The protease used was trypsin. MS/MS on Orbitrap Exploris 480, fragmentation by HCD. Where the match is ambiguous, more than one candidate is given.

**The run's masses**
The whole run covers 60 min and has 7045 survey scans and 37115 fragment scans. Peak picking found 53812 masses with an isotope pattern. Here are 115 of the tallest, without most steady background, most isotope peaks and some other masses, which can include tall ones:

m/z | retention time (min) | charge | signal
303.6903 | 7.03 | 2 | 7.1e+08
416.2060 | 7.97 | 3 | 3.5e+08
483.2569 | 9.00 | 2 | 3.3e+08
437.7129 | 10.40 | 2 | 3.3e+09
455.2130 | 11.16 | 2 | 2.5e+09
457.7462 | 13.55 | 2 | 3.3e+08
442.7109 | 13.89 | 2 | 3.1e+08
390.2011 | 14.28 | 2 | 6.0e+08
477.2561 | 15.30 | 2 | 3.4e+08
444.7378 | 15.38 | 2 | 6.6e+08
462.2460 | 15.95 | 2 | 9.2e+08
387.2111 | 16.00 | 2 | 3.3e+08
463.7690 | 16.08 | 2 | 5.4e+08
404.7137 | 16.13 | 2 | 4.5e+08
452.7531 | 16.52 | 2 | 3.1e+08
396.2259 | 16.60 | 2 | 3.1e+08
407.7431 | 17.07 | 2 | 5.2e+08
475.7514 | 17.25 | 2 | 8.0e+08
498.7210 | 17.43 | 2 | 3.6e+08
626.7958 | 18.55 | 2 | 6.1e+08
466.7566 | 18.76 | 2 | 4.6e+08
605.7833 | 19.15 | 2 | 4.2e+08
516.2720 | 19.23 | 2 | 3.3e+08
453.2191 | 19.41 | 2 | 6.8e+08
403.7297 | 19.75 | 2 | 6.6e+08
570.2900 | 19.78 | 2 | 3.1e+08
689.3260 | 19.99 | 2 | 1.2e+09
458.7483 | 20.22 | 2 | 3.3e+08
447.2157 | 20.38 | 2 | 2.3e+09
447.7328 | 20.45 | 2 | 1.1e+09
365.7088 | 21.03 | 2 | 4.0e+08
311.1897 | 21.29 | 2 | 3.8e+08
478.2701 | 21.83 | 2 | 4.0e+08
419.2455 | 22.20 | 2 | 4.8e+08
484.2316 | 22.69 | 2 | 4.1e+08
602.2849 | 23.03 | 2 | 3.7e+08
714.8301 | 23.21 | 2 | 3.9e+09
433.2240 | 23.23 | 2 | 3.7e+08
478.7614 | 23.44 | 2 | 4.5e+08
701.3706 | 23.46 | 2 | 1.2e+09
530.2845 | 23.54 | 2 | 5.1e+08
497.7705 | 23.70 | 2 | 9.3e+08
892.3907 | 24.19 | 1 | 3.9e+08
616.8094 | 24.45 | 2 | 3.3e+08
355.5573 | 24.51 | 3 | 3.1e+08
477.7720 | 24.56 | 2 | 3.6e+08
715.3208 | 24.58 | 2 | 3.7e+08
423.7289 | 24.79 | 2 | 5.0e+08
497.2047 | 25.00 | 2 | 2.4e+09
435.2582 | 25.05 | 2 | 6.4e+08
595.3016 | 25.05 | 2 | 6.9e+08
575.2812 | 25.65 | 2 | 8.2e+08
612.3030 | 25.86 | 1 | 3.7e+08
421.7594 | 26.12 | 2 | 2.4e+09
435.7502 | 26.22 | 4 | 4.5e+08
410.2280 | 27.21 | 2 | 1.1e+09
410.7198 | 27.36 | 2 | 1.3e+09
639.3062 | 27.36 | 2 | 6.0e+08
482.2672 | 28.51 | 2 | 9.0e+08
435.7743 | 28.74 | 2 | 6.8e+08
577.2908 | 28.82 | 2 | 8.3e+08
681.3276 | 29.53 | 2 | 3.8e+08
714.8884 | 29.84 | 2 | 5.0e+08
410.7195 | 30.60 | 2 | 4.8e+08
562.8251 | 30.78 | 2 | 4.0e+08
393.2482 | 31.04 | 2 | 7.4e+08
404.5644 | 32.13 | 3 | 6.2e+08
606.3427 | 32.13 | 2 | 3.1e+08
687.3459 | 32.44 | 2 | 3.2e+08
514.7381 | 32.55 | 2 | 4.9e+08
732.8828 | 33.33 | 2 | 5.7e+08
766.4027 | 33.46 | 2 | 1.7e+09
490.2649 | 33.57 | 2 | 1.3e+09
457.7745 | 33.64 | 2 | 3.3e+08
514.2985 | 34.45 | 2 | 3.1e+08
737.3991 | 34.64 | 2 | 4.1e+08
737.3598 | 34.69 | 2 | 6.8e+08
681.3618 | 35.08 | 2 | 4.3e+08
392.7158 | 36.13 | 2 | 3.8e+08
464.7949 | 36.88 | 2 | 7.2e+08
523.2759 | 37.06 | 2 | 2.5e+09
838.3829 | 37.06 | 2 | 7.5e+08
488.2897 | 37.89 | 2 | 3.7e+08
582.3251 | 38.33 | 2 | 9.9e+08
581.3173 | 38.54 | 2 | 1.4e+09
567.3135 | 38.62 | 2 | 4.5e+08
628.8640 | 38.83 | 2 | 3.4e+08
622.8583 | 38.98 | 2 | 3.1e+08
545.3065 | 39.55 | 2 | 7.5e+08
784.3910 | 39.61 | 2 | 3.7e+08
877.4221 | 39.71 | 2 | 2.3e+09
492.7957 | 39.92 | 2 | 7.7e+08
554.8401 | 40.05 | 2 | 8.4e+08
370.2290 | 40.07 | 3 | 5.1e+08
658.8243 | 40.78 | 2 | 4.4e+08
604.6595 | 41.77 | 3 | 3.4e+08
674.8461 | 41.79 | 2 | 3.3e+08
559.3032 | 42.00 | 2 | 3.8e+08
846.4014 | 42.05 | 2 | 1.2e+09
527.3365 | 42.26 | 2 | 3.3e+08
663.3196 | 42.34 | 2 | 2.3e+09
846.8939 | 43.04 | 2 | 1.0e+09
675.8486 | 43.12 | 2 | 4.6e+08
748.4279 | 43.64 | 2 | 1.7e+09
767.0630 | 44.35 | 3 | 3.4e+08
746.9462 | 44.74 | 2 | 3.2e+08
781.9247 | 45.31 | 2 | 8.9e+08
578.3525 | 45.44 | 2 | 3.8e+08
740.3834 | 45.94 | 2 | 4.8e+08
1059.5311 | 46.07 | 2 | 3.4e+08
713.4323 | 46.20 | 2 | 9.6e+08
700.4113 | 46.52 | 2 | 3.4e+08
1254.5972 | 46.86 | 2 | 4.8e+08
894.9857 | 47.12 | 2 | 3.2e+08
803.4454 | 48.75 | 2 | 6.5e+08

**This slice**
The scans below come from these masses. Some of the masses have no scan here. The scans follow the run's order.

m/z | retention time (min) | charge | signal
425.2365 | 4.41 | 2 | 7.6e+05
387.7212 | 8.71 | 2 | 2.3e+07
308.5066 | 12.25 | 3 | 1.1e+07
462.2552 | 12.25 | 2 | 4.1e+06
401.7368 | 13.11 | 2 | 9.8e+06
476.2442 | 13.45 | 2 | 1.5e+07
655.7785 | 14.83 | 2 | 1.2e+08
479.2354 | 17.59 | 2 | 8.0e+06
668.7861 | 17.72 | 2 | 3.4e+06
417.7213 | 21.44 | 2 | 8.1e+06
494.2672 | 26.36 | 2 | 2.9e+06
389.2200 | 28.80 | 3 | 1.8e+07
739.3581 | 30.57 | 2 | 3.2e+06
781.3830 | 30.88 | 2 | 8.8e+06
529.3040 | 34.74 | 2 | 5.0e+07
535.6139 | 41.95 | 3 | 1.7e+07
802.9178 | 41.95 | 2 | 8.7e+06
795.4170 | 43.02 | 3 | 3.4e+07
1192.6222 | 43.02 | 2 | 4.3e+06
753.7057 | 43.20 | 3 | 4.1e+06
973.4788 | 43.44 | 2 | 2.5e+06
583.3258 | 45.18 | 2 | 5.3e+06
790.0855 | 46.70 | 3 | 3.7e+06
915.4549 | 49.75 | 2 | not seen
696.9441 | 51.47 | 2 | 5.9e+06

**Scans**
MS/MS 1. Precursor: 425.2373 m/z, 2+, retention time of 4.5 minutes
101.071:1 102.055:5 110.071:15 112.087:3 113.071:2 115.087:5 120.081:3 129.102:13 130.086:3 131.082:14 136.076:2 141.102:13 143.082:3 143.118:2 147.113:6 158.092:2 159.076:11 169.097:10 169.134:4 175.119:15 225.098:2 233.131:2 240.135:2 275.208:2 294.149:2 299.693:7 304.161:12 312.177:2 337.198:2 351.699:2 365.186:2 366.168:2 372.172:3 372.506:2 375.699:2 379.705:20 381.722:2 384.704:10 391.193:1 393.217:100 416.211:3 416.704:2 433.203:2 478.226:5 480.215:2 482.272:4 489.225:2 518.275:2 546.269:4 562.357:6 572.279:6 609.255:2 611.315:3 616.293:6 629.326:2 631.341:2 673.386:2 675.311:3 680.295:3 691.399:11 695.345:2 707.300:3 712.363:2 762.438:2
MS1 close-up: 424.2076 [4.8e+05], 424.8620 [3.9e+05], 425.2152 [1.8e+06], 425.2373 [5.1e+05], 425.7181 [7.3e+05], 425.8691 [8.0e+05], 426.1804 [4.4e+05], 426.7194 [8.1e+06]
Top hit: SAESSLKK
Match probability: 0.98
Labelled peaks:
a(2) 131.082
y(1)-H2O 129.102
b(2) 159.076
y(6) 691.399
y(1) 147.113
y(5) 562.357
imm E 102.055
y(1)-NH3 130.086
y(6)-H2O 673.386
y(6)-H2O(2+) 337.198
y(7)(2+) 381.722
y(7) 762.438
y(2) 275.208

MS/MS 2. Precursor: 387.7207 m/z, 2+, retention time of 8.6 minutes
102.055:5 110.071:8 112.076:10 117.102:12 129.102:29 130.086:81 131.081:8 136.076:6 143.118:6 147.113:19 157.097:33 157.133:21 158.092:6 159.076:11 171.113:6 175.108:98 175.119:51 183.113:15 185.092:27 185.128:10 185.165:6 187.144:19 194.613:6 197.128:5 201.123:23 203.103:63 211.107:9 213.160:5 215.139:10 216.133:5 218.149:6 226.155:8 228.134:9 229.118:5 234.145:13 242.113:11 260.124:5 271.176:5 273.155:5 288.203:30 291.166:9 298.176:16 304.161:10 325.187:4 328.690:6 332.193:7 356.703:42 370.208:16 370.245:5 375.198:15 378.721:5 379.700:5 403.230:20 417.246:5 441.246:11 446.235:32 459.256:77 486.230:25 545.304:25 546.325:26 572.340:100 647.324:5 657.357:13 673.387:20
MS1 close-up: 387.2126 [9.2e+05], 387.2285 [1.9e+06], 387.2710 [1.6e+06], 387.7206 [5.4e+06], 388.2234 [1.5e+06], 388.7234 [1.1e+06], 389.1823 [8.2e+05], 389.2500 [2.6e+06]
Top hit: TTLAPGSK
Match probability: 0.99
Labelled peaks:
y(6) 572.340
a(2) 175.108
y(1)-NH3 130.086
y(5) 459.256
b(2) 203.103
y(1)-H2O 129.102
b(2)-H2O 185.092
int. LA-CO 157.133
y(7) 673.387
y(1) 147.113
int. TL-CO 187.144
b(3)-H2O 298.176
y(4)-H2O 370.208
y(2) 234.145
y(5)-H2O 441.246
int. PGS 242.113
int. LA 185.128
int. TL 215.139
y(3) 291.166
y(4)(2+) 194.613
int. TL-H2O 197.128
y(3)-H2O 273.155
y(2)-H2O 216.133

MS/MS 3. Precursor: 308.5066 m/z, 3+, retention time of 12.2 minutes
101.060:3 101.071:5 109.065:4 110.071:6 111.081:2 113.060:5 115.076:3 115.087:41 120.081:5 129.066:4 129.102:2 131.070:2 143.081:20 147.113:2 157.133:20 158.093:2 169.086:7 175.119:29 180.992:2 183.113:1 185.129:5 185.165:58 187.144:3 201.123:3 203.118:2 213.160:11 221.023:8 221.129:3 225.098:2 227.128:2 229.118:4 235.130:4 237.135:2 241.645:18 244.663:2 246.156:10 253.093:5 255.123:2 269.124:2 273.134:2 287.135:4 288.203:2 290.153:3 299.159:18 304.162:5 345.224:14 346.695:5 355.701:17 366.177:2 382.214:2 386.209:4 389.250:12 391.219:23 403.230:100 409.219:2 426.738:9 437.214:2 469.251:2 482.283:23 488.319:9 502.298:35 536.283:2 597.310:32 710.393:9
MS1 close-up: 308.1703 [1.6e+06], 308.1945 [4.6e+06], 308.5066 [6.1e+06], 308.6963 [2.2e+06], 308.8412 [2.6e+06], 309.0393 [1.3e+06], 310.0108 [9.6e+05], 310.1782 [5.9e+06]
Top hit: AAALDHVAR
Match probability: 0.99
Labelled peaks:
a(2) 115.087
y(5) 597.310
y(1) 175.119
y(7)(2+) 391.219
y(4) 482.283
int. AL-CO 157.133
b(2) 143.081
y(4)(2+) 241.645
y(5)(2+) 299.159
y(6)(2+) 355.701
y(3) 345.224
y(2) 246.156
y(8)(2+) 426.738
y(6) 710.393
imm H 110.071
int. AL 185.129
y(6)-H2O(2+) 346.695
int. DH 253.093
int. LD 229.118
int. LD-CO 201.123
y(7)-H2O(2+) 382.214
int. HV 237.135
y(1)-NH3 158.093
int. LDH 366.177
int. DH-CO 225.098
int. ALDH 437.214

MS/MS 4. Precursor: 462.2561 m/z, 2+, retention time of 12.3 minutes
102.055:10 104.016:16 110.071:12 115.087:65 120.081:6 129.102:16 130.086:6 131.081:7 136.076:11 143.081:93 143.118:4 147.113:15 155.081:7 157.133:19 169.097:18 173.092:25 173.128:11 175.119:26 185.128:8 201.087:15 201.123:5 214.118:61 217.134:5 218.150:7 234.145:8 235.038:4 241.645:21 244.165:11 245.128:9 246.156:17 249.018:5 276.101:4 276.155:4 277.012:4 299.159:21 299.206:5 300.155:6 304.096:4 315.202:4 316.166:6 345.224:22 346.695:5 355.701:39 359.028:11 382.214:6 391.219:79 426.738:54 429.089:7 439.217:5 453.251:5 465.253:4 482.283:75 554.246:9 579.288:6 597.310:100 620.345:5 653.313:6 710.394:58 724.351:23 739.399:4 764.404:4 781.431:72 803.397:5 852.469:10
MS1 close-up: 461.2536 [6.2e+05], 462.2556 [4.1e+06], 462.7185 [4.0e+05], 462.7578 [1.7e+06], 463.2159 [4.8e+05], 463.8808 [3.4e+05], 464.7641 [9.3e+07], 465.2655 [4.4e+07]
Same neutral mass as scan 3, in a different charge state and at about the same time. The peaks in common include scan 3's y(4), y(4)(2+), y(5), y(5)(2+), y(6), y(6)(2+), y(7)(2+) and y(8)(2+).
Top hit: AAALDHVAR
Match probability: 0.99
Labelled peaks:
y(5) 597.310
b(2) 143.081
y(7)(2+) 391.219
y(4) 482.283
y(7) 781.431
a(2) 115.087
b(3) 214.118
y(6) 710.394
y(8)(2+) 426.738
y(6)(2+) 355.701
y(1) 175.119
y(3) 345.224
y(5)(2+) 299.159
y(4)(2+) 241.645
int. AL-CO 157.133
y(2) 246.156
imm H 110.071
y(8) 852.469
int. AL 185.128
b(6) 579.288
int. ALD 300.155
y(7)-H2O(2+) 382.214
y(6)-H2O(2+) 346.695
p-H2O(2+) 453.251
y(7)-NH3 764.404
y(4)-NH3 465.253

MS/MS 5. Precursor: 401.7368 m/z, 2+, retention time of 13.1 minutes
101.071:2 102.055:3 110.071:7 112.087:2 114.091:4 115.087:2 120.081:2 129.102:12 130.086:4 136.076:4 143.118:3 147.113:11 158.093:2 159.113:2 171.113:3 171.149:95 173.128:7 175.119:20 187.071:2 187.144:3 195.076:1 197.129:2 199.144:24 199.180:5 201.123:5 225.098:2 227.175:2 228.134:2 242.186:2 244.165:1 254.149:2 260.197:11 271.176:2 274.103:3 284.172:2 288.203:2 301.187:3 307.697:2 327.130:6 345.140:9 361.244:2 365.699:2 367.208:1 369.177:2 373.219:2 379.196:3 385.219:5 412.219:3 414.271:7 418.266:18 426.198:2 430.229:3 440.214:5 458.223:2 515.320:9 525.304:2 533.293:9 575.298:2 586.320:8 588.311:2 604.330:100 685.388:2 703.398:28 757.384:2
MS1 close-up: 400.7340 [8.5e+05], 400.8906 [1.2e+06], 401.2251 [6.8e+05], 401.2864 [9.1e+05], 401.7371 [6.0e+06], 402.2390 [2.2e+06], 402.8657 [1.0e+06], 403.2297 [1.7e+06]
Top hit: VVADGTLK
Match probability: 0.99
Labelled peaks:
y(6) 604.330
a(2) 171.149
y(7) 703.398
b(2) 199.144
y(4) 418.266
y(1)-H2O 129.102
y(2) 260.197
y(1) 147.113
y(5) 533.293
int. ADGT 345.140
y(6)-H2O 586.320
y(4)-NH3(2+) 201.123
y(1)-NH3 130.086
int. VA-CO 143.118
int. DGT 274.103
int. VA 171.113
y(3) 361.244
a(3) 242.186
int. AD 187.071
y(7)-H2O 685.388

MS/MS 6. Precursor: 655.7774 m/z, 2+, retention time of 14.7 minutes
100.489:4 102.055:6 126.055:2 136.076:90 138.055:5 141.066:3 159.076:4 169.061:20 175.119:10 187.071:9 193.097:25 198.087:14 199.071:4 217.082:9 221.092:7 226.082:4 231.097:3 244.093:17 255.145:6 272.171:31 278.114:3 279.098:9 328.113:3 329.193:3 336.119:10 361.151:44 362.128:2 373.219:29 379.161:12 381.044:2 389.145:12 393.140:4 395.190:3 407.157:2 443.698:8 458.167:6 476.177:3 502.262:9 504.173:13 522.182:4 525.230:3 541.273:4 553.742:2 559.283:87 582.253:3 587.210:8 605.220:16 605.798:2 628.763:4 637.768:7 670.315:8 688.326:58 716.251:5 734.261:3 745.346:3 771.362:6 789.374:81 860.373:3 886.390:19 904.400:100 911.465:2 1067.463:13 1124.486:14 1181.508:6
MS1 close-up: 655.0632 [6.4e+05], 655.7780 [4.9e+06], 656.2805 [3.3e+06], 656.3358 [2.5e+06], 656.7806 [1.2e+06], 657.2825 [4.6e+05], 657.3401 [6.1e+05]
Top hit: EGGYDTEGETPR
Match probability: 0.99
Labelled peaks:
y(8) 904.400
imm Y 136.076
y(5) 559.283
y(7) 789.374
y(6) 688.326
y(2) 272.171
y(3) 373.219
int. GY-CO 193.097
b(2)-H2O 169.061
y(8)-H2O 886.390
b(3) 244.093
b(6)-H2O 605.220
y(10) 1124.486
y(9) 1067.463
b(5)-H2O 504.173
a(4) 379.161
b(4)-H2O 389.145
int. GYD 336.119
y(1) 175.119
y(4) 502.262
int. DT 217.082
int. YD 279.098
b(2) 187.071
y(6)-H2O 670.315
y(8)-H2O(2+) 443.698
int. GY 221.092
y(7)-H2O 771.362
a(1) 102.055
y(2)-NH3 255.145
y(11) 1181.508
int. GGYD 393.140
a(2) 159.076
b(3)-H2O 226.082
int. DT-H2O 199.071
b(5) 522.182
y(5)-H2O 541.273
b(7)-H2O 734.261
int. GGY 278.114
int. TE 231.097
y(9)-H2O(2+) 525.230
y(11)-H2O(2+) 582.253
y(7)(2+) 395.190
b(4) 407.157
y(10)-H2O(2+) 553.742

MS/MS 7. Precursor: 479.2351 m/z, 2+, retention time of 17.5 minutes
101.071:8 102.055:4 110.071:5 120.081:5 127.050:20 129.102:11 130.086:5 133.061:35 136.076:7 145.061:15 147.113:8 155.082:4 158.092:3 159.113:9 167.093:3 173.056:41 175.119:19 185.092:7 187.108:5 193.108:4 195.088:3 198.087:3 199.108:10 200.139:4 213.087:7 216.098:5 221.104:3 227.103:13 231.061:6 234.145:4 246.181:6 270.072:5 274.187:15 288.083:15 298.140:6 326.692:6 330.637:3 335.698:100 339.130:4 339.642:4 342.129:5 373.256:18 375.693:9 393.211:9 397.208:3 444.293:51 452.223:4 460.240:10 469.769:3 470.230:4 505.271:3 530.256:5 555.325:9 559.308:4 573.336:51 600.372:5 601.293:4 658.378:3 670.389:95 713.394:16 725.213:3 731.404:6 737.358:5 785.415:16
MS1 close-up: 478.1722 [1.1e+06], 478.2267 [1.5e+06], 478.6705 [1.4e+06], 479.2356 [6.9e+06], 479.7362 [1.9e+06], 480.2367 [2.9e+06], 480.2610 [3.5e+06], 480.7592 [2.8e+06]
Top hit: GDDPEAVVR
Match probability: 0.99
Labelled peaks:
y(6)(2+) 335.698
y(6) 670.389
y(4) 444.293
y(5) 573.336
b(2) 173.056
y(1) 175.119
y(3) 373.256
y(7) 785.415
a(2) 145.061
y(2) 274.187
b(3) 288.083
int. PE 227.103
int. PE-CO 199.108
y(5)-H2O 555.325
y(7)(2+) 393.211
int. DP-CO 185.092
int. DP 213.087
y(6)-H2O(2+) 326.692
int. DD 231.061
int. PEA 298.140
b(3)-H2O 270.072
int. DPE 342.129
imm E 102.055
p-H2O(2+) 470.230
int. PEAV 397.208
y(1)-NH3 158.092

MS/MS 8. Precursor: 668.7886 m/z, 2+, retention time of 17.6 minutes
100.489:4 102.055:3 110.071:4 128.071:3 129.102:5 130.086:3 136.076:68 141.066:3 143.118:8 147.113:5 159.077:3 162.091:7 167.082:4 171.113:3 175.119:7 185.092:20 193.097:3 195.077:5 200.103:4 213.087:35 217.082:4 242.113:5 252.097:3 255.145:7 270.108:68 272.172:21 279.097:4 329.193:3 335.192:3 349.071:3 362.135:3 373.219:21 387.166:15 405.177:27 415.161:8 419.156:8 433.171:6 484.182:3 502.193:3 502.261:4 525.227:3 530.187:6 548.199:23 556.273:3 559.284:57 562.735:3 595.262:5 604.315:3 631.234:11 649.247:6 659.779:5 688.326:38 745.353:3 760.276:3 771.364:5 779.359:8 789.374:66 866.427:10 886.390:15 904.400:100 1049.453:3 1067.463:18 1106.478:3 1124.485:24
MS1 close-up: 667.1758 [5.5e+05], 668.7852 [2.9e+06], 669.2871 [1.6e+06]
Relative to scan 6, this peptide measures about 26.02 Da heavier. Shared peaks include that scan's y(3), y(4), y(5), y(6), y(7), y(8), y(9) and y(10). Shifted by that mass: that scan's b(2) to 213.087, b(3) to 270.108, b(4) to 433.171, b(5) to 548.199.
Top hit: [Delta:H(2)C(2)]-EGGYDTEGETPR
Match probability: 0.85
Other contenders: anything else (0.15)
Labelled peaks:
y(8) 904.400
b(3) 270.108
imm Y 136.076
y(7) 789.374
y(5) 559.284
y(6) 688.326
b(2) 213.087
a(4) 405.177
y(10) 1124.485
b(5) 548.199
y(3) 373.219
y(2) 272.172
a(2) 185.092
y(9) 1067.463
y(8)-H2O 886.390
b(6)-H2O 631.234
b(4)-H2O 415.161
y(2)-NH3 255.145
y(1) 175.119
b(4) 433.171
b(6) 649.247
b(5)-H2O 530.187
b(2)-H2O 195.077
a(3) 242.113
p-H2O(2+) 659.779
y(7)-H2O 771.364
int. YD 279.097
y(4) 502.261
int. DT 217.082
imm E 102.055
y(10)-H2O 1106.478
b(3)-H2O 252.097
y(9)-H2O(2+) 525.227
b(7)-H2O 760.276
a(1) 128.071
y(9)-H2O 1049.453

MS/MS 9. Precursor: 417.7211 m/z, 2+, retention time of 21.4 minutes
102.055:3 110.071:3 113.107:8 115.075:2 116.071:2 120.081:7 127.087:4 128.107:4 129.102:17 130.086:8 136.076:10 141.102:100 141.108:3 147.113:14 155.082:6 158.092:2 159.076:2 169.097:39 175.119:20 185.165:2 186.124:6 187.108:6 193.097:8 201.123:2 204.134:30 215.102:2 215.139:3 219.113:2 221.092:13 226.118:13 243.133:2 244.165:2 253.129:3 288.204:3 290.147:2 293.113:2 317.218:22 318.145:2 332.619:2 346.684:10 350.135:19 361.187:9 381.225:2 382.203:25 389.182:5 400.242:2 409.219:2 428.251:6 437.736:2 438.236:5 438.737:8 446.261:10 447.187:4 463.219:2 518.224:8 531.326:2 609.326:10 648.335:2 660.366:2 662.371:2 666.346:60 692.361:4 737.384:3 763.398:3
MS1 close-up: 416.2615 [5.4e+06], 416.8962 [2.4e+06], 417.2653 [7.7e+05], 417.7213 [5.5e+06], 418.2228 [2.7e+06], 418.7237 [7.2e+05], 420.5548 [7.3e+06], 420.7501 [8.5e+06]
Top hit: [Delta:H(2)C(2)]-AAGYELGK
Match probability: 0.85
Other contenders: anything else (0.15)
Labelled peaks:
a(2) 141.102
y(6) 666.346
b(2) 169.097
y(2) 204.134
y(3) 317.218
int. GYE 350.135
y(1)-H2O 129.102
y(1) 147.113
int. GY 221.092
b(3) 226.118
imm Y 136.076
y(4) 446.261
y(5) 609.326
a(4) 361.187
y(1)-NH3 130.086
b(5) 518.224
int. GY-CO 193.097
y(2)-NH3 187.108
y(2)-H2O 186.124
y(4)-H2O 428.251
b(4) 389.182
y(7) 737.384
imm E 102.055
int. EL-CO 215.139
int. YE 293.113
int. GYEL 463.219
int. EL 243.133
y(6)-H2O 648.335

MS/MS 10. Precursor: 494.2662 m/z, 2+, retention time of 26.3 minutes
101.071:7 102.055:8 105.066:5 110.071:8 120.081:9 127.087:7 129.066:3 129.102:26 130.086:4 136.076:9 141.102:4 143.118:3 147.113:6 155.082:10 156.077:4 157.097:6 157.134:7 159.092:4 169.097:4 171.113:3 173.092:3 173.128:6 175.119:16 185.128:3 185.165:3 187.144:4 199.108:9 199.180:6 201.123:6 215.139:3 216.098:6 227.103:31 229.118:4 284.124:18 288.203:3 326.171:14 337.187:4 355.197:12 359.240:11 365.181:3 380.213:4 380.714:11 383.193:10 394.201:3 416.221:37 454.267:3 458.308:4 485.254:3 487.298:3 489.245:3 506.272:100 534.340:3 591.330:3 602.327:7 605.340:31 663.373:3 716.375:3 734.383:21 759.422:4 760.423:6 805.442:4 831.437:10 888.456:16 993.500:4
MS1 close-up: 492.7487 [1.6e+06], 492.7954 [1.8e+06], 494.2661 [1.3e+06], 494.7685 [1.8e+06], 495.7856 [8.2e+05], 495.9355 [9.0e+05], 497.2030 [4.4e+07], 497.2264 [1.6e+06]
Top hit: VGPEVPAYR
Match probability: 0.99
Labelled peaks:
y(4) 506.272
y(7)(2+) 416.221
int. PE 227.103
y(5) 605.340
a(2) 129.102
y(6) 734.383
int. GPE 284.124
y(1) 175.119
y(8) 888.456
int. PEV 326.171
a(4) 355.197
int. GP 155.082
y(7) 831.437
b(4) 383.193
int. PE-CO 199.108
imm Y 136.076
imm E 102.055
int. GP-CO 127.087
b(2) 157.097
int. EV-CO 201.123
int. EV 229.118
int. PA-CO 141.102
int. PA 169.097
y(4)-NH3 489.245
y(6)-H2O 716.375
b(4)-H2O 365.181

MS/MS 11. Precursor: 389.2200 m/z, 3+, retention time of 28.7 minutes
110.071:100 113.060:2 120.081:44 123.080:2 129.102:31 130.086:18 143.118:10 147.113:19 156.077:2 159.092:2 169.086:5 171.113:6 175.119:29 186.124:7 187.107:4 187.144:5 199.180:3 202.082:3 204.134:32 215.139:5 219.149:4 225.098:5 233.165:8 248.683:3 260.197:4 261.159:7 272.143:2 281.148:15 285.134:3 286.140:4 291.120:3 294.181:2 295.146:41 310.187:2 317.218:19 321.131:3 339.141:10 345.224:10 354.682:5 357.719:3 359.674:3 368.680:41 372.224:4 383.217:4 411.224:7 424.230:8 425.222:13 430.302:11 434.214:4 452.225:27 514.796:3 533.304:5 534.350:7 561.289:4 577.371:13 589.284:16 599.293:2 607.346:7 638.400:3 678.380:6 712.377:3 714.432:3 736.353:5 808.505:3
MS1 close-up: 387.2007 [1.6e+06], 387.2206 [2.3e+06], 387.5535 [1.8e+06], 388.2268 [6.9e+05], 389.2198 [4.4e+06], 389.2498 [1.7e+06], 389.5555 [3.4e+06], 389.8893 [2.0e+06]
Top hit: HSNLHFIIGK
Match probability: 0.99
Labelled peaks:
imm H 110.071
imm F 120.081
b(6)(2+) 368.680
b(5)(2+) 295.146
y(2) 204.134
y(1)-H2O 129.102
b(4) 452.225
y(3) 317.218
y(1) 147.113
y(1)-NH3 130.086
b(5) 589.284
y(5) 577.371
b(7)(2+) 425.222
y(4) 430.302
int. IG-CO 143.118
b(3) 339.141
a(4) 424.230
int. FI-CO 233.165
int. FI 261.159
y(2)-H2O 186.124
int. IG 171.113
b(6) 736.353
b(2) 225.098
p-H2O(3+) 383.217
a(5) 561.289
b(5)-H2O(2+) 286.140
y(2)-NH3 187.107
b(4)-H2O 434.214
int. SN 202.082
y(9)(2+) 514.796
y(6)(2+) 357.719
b(3)-H2O 321.131
y(6) 714.432
int. HF 285.134
b(6)-H2O(2+) 359.674

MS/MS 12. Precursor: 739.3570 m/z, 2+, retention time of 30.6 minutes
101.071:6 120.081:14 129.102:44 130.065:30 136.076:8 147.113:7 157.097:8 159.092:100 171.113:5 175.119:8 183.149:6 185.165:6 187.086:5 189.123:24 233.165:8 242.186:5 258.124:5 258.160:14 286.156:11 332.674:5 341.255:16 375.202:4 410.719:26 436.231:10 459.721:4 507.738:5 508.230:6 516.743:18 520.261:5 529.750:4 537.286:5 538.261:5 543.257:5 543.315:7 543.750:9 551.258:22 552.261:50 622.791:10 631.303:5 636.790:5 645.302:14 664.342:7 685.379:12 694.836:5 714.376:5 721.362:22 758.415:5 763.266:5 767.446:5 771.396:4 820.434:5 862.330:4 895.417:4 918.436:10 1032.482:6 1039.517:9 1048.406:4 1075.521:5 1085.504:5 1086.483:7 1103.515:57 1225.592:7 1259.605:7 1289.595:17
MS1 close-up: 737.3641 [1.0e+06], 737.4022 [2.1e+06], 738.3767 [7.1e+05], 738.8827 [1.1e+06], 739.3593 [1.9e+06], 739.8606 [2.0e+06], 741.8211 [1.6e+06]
Top hit: KIVSDGNGM[Oxidation]NAWVA
Match probability: 0.99
Labelled peaks:
imm W 159.092
b(11) 1103.515
b(11)(2+) 552.261
y(2) 189.123
b(10)(2+) 516.743
b(12) 1289.595
b(3) 341.255
int. WV-CO 258.160
b(12)(2+) 645.302
int. WV 286.156
b(9) 918.436
b(11)-CH4SO 1039.517
b(11)-NH3(2+) 543.750
b(11)-NH3 1086.483
b(5) 543.315
b(12)-CH4SO 1225.592
b(10)-NH3(2+) 508.230
b(10) 1032.482
b(12)-NH3(2+) 636.790
b(2) 242.186
y(5)-NH3 543.257
b(11)-H2O 1085.504
a(11) 1075.521
b(10)-H2O(2+) 507.738
b(7) 714.376
b(13)(2+) 694.836
int. AW 258.124
y(2)-H2O 171.113
b(9)(2+) 459.721
b(8) 771.396
y(3) 375.202

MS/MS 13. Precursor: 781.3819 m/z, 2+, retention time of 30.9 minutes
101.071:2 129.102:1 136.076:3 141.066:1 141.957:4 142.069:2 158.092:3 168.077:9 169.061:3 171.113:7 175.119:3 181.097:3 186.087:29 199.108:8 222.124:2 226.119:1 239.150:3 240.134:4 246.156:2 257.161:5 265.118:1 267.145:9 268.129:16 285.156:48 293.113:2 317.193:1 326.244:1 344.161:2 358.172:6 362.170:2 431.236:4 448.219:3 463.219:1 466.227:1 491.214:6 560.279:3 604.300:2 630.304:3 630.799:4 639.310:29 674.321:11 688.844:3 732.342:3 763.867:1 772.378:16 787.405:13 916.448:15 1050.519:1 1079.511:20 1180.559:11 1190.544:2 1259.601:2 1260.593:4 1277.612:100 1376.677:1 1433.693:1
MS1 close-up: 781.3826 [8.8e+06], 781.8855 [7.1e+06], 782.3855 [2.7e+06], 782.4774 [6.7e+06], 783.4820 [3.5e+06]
Top hit: QGVPTYELNENAAR
Match probability: 0.99
Labelled peaks:
y(11) 1277.612
b(3) 285.156
y(11)(2+) 639.310
b(2) 186.087
y(9) 1079.511
p-H2O(2+) 772.378
b(3)-NH3 268.129
y(8) 916.448
y(7) 787.405
y(6) 674.321
y(10) 1180.559
b(3)-H2O 267.145
b(2)-H2O 168.077
int. PT 199.108
int. PT-CO 171.113
int. PTYE 491.214
a(3) 257.161
y(4) 431.236
y(11)-NH3 1260.593
y(11)-NH3(2+) 630.799
y(1) 175.119
y(5) 560.279
b(2)-NH3 169.061
y(11)-H2O(2+) 630.304
a(2) 158.092
y(12)(2+) 688.844
int. PT-H2O 181.097
imm Y 136.076
y(11)-H2O 1259.601
int. PTY-H2O 344.161
y(2) 246.156
int. PTYEL 604.300
int. PTY 362.170
a(1) 101.071
int. YE 293.113
b(5)-NH3 466.227
y(12) 1376.677
int. TY 265.118
y(3) 317.193
y(13) 1433.693

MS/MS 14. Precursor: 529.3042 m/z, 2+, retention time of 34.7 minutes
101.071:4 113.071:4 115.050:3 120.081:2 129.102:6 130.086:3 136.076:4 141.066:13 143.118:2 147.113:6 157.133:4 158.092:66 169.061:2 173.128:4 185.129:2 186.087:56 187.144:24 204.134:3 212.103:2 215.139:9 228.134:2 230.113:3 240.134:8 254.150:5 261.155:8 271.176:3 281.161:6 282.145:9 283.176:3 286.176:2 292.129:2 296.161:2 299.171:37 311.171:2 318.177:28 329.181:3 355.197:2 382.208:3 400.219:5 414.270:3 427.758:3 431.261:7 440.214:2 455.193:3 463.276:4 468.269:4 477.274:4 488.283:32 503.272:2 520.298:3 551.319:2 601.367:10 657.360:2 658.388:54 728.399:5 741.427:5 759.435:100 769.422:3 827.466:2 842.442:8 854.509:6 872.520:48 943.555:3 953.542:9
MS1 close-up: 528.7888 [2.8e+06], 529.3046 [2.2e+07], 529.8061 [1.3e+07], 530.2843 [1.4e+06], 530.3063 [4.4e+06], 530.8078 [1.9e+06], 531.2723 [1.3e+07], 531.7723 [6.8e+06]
Top hit: NALTGLGIGGGK
Match probability: 0.99
Labelled peaks:
y(9) 759.435
a(2) 158.092
b(2) 186.087
y(8) 658.388
y(10) 872.520
b(3) 299.171
y(6) 488.283
y(4) 318.177
int. LT-CO 187.144
y(7) 601.367
b(3)-NH3 282.145
int. LT 215.139
y(3) 261.155
y(5) 431.261
y(10)-H2O 854.509
y(1) 147.113
b(3)-H2O 281.161
y(1)-H2O 129.102
y(9)-H2O 741.427
b(4) 400.219
int. AL-CO 157.133
y(11)-H2O(2+) 463.276
a(3) 271.176
y(10)-H2O(2+) 427.758
y(11) 943.555
p-H2O(2+) 520.298
int. GG 115.050
y(2) 204.134
y(1)-NH3 130.086
int. TGLG 329.181
b(4)-H2O 382.208
int. GLG 228.134
int. AL 185.129
b(2)-NH3 169.061
b(5)-NH3 440.214
int. ALT 286.176

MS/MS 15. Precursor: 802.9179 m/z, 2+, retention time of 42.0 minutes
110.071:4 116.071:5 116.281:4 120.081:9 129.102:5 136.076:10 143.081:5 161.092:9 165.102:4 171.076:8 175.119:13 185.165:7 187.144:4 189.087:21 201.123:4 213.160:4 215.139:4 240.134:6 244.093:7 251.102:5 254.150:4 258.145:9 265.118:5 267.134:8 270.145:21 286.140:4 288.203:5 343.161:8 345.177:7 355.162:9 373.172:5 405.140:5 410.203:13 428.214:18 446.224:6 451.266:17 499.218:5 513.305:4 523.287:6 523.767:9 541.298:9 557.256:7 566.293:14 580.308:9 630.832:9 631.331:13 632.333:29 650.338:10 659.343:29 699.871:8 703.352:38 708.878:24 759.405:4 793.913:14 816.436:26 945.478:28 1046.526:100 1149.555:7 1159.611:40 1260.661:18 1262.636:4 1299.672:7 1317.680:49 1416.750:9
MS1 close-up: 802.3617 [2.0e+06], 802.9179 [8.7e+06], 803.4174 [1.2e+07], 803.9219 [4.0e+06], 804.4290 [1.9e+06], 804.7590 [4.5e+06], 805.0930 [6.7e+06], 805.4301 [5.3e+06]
Top hit: STVGTITEIHDYLR
Match probability: 0.99
Labelled peaks:
y(8) 1046.526
y(11) 1317.680
y(9) 1159.611
y(5) 703.352
y(11)(2+) 659.343
y(7) 945.478
y(6) 816.436
y(12)(2+) 708.878
b(2) 189.087
b(3)-H2O 270.145
y(10) 1260.661
b(5)-H2O 428.214
y(3) 451.266
y(4) 566.293
p-H2O(2+) 793.913
y(1) 175.119
y(10)(2+)+i 631.331
y(11)-H2O(2+) 650.338
imm Y 136.076
y(10)(2+) 630.832
int. TVG 258.145
y(12) 1416.750
a(2) 161.092
y(8)(2+) 523.767
b(6)-H2O 541.298
y(9)(2+) 580.308
y(12)-H2O(2+) 699.871
b(2)-H2O 171.076
y(11)-H2O 1299.672
b(4) 345.177
b(5) 446.224
int. TVG-H2O 240.134
y(2) 288.203
int. TI 215.139
imm H 110.071
int. TI-CO 187.144
int. TV 201.123
y(13)(2+) 759.405

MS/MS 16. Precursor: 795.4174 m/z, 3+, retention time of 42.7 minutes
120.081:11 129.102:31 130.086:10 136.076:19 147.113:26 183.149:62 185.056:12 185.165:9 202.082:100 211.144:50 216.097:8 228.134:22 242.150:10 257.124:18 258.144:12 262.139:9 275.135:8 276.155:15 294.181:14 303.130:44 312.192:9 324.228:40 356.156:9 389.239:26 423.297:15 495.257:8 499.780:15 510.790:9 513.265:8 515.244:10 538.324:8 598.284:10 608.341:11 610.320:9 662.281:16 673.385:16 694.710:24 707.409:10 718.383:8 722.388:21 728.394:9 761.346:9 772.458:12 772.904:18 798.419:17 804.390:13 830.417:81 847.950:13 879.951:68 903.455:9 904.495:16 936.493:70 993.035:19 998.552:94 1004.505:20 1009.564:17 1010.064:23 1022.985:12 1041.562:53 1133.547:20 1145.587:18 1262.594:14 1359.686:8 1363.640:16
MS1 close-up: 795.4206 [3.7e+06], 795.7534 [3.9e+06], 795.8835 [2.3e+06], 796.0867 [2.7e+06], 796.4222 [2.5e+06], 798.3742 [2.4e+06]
Top hit: SNTPILVDGKDVM[Oxidation]PEVNAVLEK
Match probability: 0.50
Other contenders: SNTPIIVDGKDVM[Oxidation]PEVNAVLEK (0.50)
Labelled peaks for the first candidate:
b(2) 202.082
y(9) 998.552
y(15)(2+) 830.417
y(17)(2+) 936.493
y(16)(2+) 879.951
int. PI-CO 183.149
y(19)(2+) 1041.562
int. PI 211.144
b(3) 303.130
int. PIL 324.228
y(1)-H2O 129.102
y(1) 147.113
y(3) 389.239
y(19)(3+) 694.710
y(19)-CH4SO(2+)+i 1010.064
y(18)(2+) 993.035
y(14)(2+) 772.904
y(10) 1145.587
y(19)-CH4SO(2+) 1009.564
y(15)-CH4SO(2+) 798.419
y(6) 673.385
y(17)-CH4SO(2+) 904.495
int. PILV 423.297
y(9)(2+) 499.780
y(2) 276.155
int. TPI-H2O 294.181
y(16)-CH4SO(2+) 847.950
b(2)-NH3 185.056
y(2)-H2O 258.144
y(7) 772.458
b(6)-H2O 608.341
y(1)-NH3 130.086
b(7)-H2O 707.409
int. TPI 312.192
y(20)(3+) 728.394
int. PEVNAV 610.320
a(3) 275.135
y(12) 1359.686
int. NT 216.097
int. PILVD 538.324
b(5) 513.265
b(5)-H2O 495.257

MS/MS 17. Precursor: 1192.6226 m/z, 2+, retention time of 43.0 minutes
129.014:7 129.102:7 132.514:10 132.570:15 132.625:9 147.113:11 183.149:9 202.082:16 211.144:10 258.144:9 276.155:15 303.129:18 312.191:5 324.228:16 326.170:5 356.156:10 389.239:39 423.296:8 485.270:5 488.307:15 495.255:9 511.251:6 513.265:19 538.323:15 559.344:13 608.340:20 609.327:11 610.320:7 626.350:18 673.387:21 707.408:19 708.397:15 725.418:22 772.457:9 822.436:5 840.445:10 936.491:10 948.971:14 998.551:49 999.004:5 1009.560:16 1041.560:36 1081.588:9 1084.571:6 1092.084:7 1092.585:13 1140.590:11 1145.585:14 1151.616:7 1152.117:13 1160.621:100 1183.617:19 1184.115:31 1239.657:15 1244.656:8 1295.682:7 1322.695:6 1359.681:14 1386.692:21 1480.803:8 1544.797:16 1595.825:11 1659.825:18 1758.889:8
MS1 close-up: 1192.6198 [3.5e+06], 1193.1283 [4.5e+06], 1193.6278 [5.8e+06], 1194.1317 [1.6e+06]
Top hit: SNTPILVDGKDVM[Oxidation]PEVNAVLEK
Match probability: 0.50
Other contenders: SNTPIIVDGKDVM[Oxidation]PEVNAVLEK (0.50)
Labelled peaks for the first candidate:
p-CH4SO(2+) 1160.621
y(9) 998.551
y(3) 389.239
y(19)(2+) 1041.560
p-NH3(2+) 1184.115
b(7) 725.418
b(13) 1386.692
y(6) 673.387
b(6)-H2O 608.340
b(5) 513.265
b(7)-H2O 707.408
p-H2O(2+) 1183.617
b(3) 303.129
y(15) 1659.825
b(6) 626.350
y(14) 1544.797
y(19)-CH4SO(2+) 1009.560
int. PIL 324.228
b(2) 202.082
y(4) 488.307
b(7)-NH3 708.397
b(12) 1239.657
y(2) 276.155
int. PILVD 538.323
y(12) 1359.681
y(10) 1145.585
b(18)(2+) 948.971
y(20)(2+)+i 1092.585
y(5) 559.344
b(11) 1140.590
b(6)-NH3 609.327
y(15)-CH4SO 1595.825
y(1) 147.113
y(17)(2+) 936.491
b(8) 840.445
int. PI 211.144
b(5)-H2O 495.255
y(7) 772.457
int. PI-CO 183.149
y(10)-CH4SO 1081.588
y(2)-H2O 258.144
y(16) 1758.889
y(11) 1244.656
y(14)-CH4SO 1480.803
int. PILV 423.296
y(12)-CH4SO 1295.682
y(20)(2+) 1092.084
y(1)-H2O 129.102
int. PEVNAV 610.320
b(13)-CH4SO 1322.695
int. PEVNA 511.251
int. PEV 326.170
a(5) 485.270
b(8)-H2O 822.436
int. TPI 312.191

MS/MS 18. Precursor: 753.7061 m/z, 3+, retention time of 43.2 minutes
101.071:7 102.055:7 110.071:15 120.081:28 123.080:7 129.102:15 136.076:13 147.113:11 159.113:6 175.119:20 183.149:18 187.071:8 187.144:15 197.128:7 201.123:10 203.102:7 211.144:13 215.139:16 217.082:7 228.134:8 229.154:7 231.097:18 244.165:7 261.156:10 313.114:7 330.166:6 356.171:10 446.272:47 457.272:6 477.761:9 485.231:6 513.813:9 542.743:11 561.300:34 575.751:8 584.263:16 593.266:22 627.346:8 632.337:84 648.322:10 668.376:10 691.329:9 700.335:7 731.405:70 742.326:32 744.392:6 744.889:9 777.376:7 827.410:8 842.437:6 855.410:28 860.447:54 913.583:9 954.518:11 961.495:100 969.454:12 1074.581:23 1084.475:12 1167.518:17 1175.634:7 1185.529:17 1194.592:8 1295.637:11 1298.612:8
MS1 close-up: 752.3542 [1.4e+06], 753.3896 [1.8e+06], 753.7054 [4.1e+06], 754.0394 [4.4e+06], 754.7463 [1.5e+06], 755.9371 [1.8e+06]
Top hit: FAHSNGQLNDTLTEVADGTLR
Match probability: 0.99
Labelled peaks:
y(9) 961.495
y(6) 632.337
y(7) 731.405
y(8) 860.447
y(4) 446.272
y(5) 561.300
b(7) 742.326
b(8) 855.410
imm F 120.081
y(10) 1074.581
b(11)(2+) 593.266
y(1) 175.119
int. TE 231.097
b(11) 1185.529
b(11)-H2O 1167.518
b(11)-H2O(2+) 584.263
int. TL 215.139
int. TL-CO 187.144
imm H 110.071
b(10) 1084.475
b(9) 969.454
b(10)(2+) 542.743
b(3) 356.171
b(13)-H2O(2+) 691.329
a(8) 827.410
int. AD 187.071
b(12) 1298.612
int. LN 228.134
int. DT 217.082
imm E 102.055
int. TL-H2O 197.128
y(11) 1175.634
int. TE-CO 203.102
b(13)(2+) 700.335
imm Q 101.071
y(8)-H2O 842.437
b(9)(2+) 485.231
int. DTL 330.166

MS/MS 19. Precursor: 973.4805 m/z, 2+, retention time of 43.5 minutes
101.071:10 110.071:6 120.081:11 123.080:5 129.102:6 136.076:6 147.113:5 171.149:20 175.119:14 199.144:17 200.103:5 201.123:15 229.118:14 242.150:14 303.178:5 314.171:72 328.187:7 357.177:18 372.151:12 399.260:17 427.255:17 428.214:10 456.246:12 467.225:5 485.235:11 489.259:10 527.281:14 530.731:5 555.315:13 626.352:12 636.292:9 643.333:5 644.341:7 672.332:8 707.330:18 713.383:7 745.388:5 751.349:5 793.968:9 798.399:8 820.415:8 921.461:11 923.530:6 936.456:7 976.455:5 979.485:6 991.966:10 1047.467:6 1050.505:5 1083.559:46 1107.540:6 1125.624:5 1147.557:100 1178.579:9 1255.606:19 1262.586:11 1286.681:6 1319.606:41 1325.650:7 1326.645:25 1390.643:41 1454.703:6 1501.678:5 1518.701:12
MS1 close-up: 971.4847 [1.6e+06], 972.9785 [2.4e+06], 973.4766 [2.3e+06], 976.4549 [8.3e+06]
Top hit: VVDLQAGDPETLAM[Oxidation]WQR as its M+1 isotope
Match probability: 0.99
Labelled peaks:
y(9) 1147.557
b(3) 314.171
y(9)-CH4SO 1083.559
y(12) 1390.643
y(11) 1319.606
y(12)-CH4SO 1326.645
a(2) 171.149
y(11)-CH4SO 1255.606
int. DLQ 357.177
y(5) 707.330
b(4) 427.255
b(2) 199.144
a(4) 399.260
int. DL-CO 201.123
int. LQ 242.150
int. DL 229.118
y(1) 175.119
b(5) 555.315
int. QAGD 372.151
int. VDLQ 456.246
b(6) 626.352
y(13) 1518.701
y(7) 921.461
y(10) 1262.586
int. DLQA 428.214
imm Q 101.071
y(3) 489.259
y(4) 636.292
y(6) 820.415
b(8) 798.399
y(5)-CH4SO+i 644.341
int. VDL 328.187
b(11)-H2O 1107.540
y(13)-CH4SO 1454.703
int. QA 200.103
y(13)-NH3 1501.678
y(2) 303.178
y(5)-CH4SO 643.333
y(8) 1050.505

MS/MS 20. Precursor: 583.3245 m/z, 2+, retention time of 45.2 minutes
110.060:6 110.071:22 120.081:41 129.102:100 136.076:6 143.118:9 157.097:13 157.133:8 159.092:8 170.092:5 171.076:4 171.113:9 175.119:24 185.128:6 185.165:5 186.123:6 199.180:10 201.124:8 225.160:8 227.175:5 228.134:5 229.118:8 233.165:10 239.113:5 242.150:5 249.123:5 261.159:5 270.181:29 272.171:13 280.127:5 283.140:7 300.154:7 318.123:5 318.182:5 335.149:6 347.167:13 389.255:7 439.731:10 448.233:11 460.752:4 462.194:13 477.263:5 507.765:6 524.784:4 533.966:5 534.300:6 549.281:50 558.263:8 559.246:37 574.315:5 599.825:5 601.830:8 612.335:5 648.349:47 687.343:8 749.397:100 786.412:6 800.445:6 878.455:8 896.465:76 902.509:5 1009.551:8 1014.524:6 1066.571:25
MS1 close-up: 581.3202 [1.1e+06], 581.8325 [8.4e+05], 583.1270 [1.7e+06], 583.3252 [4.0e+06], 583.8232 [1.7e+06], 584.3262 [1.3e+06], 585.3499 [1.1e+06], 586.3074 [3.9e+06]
Top hit: VGLFTVTLC[Carbamidomethyl]R
Match probability: 0.99
Labelled peaks:
a(2) 129.102
y(6) 749.397
y(7) 896.465
y(4) 549.281
y(5) 648.349
imm F 120.081
b(3) 270.181
y(9) 1066.571
y(1) 175.119
b(2) 157.097
y(3) 448.233
y(7)-H2O(2+) 439.731
int. LF-CO 233.165
int. GL 171.113
int. GL-CO 143.118
y(7)-H2O 878.455
int. TV 201.124
y(8) 1009.551
y(2) 335.149
int. LF 261.159
int. FT 249.123
int. GLF 318.182
y(2)-NH3 318.123
p-H2O(2+) 574.315
y(9)-H2O(2+) 524.784

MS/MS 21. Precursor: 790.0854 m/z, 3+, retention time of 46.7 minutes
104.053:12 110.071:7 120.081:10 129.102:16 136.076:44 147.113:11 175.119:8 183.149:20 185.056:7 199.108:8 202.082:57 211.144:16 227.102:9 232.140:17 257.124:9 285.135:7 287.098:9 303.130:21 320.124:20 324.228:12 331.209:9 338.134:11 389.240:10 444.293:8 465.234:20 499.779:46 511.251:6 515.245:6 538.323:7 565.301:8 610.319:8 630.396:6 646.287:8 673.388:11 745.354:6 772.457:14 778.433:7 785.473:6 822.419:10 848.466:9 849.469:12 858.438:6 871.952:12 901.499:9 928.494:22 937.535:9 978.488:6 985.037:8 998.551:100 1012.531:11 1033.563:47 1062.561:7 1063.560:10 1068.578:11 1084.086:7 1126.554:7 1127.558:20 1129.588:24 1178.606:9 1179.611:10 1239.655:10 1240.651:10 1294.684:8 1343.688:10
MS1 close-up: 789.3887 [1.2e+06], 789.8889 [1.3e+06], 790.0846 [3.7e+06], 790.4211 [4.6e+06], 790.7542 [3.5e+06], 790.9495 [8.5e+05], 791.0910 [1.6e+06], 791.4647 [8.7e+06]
Top hit: SNTPILVDGKDVMPEVNAVLEK
Match probability: 0.50
Other contenders: SNTPIIVDGKDVMPEVNAVLEK (0.50)
Labelled peaks for the first candidate:
y(9) 998.551
b(2) 202.082
y(19)(2+) 1033.563
y(9)(2+) 499.779
y(10) 1129.588
y(17)(2+) 928.494
b(3) 303.130
int. PI-CO 183.149
int. PI 211.144
y(1)-H2O 129.102
y(7) 772.457
int. PIL 324.228
imm M 104.053
y(16)(2+) 871.952
y(1) 147.113
y(6) 673.388
b(12)+i 1240.651
y(15)(2+) 822.419
y(3) 389.240
y(12) 1343.688
b(12) 1239.655
int. PE 227.102
y(8) 901.499
int. TP 199.108
int. PEVNAV 610.319
y(18)(2+) 985.037
y(10)(2+) 565.301
y(20)(2+) 1084.086
b(2)-NH3 185.056
int. PILVD 538.323
int. PEVNA 511.251
Another precursor seems to contribute: SSYLDYAM[Oxidation]SVIVGR (2+, m/z 788.89): y(1) 175.119, y(2) 232.140, y(3) 331.209, b(3) 338.134, y(4) 444.293, y(6) 630.396, y(8) 848.466, y(10) 1126.554

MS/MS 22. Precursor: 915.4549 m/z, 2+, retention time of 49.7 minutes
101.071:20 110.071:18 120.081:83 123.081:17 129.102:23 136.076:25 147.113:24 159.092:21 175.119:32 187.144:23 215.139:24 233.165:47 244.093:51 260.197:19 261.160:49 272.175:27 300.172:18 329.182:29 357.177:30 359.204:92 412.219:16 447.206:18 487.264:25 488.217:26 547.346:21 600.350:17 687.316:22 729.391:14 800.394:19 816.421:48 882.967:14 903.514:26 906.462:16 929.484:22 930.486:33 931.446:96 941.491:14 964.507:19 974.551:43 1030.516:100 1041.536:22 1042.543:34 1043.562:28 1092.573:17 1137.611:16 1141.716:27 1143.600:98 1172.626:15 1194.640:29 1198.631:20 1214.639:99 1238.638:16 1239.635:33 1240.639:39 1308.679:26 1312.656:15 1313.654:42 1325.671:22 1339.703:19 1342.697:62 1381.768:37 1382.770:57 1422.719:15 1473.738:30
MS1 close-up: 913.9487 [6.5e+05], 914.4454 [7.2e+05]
Top hit: GADLMQALVDSELQPSR
Match probability: 0.99
Labelled peaks:
y(9) 1030.516
y(11) 1214.639
y(10) 1143.600
y(8) 931.446
y(3) 359.204
y(12) 1342.697
b(3) 244.093
y(7) 816.421
y(1) 175.119
b(4) 357.177
y(13) 1473.738
a(4) 329.182
b(5) 488.217
y(4) 487.264
b(7) 687.316
y(12)-NH3 1325.671
a(2) 101.071
b(8) 800.394
y(5) 600.350
y(6) 729.391
Another precursor seems to contribute: FLFNNGYADQITSVLK (2+, m/z 915.47): y(1) 147.113, y(2) 260.197, b(2) 261.160, y(5) 547.346, y(8) 903.514, y(9) 974.551, y(10) 1137.611, y(11) 1194.640, y(12) 1308.679, y(13) 1422.719

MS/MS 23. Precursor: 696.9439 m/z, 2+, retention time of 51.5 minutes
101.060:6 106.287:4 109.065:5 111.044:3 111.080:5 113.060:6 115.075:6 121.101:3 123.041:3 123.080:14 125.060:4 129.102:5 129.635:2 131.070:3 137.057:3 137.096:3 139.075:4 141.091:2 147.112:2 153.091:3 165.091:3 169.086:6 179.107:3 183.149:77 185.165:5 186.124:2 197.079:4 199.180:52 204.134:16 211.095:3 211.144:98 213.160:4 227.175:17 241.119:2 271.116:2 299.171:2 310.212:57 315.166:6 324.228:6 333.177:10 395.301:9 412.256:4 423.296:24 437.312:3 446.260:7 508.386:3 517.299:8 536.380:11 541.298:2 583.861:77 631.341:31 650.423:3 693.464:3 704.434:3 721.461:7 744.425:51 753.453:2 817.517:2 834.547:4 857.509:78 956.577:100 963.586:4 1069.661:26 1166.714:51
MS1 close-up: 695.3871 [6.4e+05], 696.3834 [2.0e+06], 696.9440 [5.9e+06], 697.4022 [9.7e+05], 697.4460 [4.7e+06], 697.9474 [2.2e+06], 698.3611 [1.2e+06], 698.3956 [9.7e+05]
Top hit: LIPLVILNALEGK
Match probability: 0.99
Labelled peaks:
y(9) 956.577
int. IP 211.144
y(8) 857.509
y(11)(2+) 583.861
int. IP-CO 183.149
int. PLV 310.212
a(2) 199.180
y(7) 744.425
y(11) 1166.714
y(6) 631.341
y(10) 1069.661
int. IPLV 423.296
b(2) 227.175
y(2) 204.134
b(5) 536.380
y(3) 333.177
y(5) 517.299
y(4) 446.260
b(3) 324.228
y(3)-H2O 315.166
int. LV-CO 185.165
y(1)-H2O 129.102
int. LV 213.160
int. ILNA 412.256
a(5) 508.386
int. PLVILN 650.423
b(4) 437.312
y(1) 147.112
y(2)-H2O 186.124
int. LNA 299.171

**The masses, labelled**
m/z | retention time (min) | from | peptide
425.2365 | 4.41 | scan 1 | SAESSLKK
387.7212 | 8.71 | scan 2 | TTLAPGSK
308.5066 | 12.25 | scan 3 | AAALDHVAR
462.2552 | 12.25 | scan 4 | AAALDHVAR
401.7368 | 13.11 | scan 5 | VVADGTLK
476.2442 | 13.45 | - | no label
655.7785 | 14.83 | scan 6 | EGGYDTEGETPR
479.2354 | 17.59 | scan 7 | GDDPEAVVR
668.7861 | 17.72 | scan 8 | [Delta:H(2)C(2)]-EGGYDTEGETPR
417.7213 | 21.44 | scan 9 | [Delta:H(2)C(2)]-AAGYELGK
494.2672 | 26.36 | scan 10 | VGPEVPAYR
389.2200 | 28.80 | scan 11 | HSNLHFIIGK
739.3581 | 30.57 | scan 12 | KIVSDGNGM[Oxidation]NAWVA
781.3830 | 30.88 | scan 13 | QGVPTYELNENAAR
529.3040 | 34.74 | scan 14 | NALTGLGIGGGK
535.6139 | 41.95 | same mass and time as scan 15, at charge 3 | STVGTITEIHDYLR
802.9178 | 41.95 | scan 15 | STVGTITEIHDYLR
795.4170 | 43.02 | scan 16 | SNTPILVDGKDVM[Oxidation]PEVNAVLEK (I or L uncertain)
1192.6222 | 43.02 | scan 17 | SNTPILVDGKDVM[Oxidation]PEVNAVLEK (I or L uncertain)
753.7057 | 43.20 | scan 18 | FAHSNGQLNDTLTEVADGTLR
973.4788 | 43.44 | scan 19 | VVDLQAGDPETLAM[Oxidation]WQR as its M+1 isotope
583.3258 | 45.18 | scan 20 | VGLFTVTLC[Carbamidomethyl]R
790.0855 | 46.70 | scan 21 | SNTPILVDGKDVMPEVNAVLEK (I or L uncertain)
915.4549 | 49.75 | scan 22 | GADLMQALVDSELQPSR
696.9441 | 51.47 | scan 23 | LIPLVILNALEGK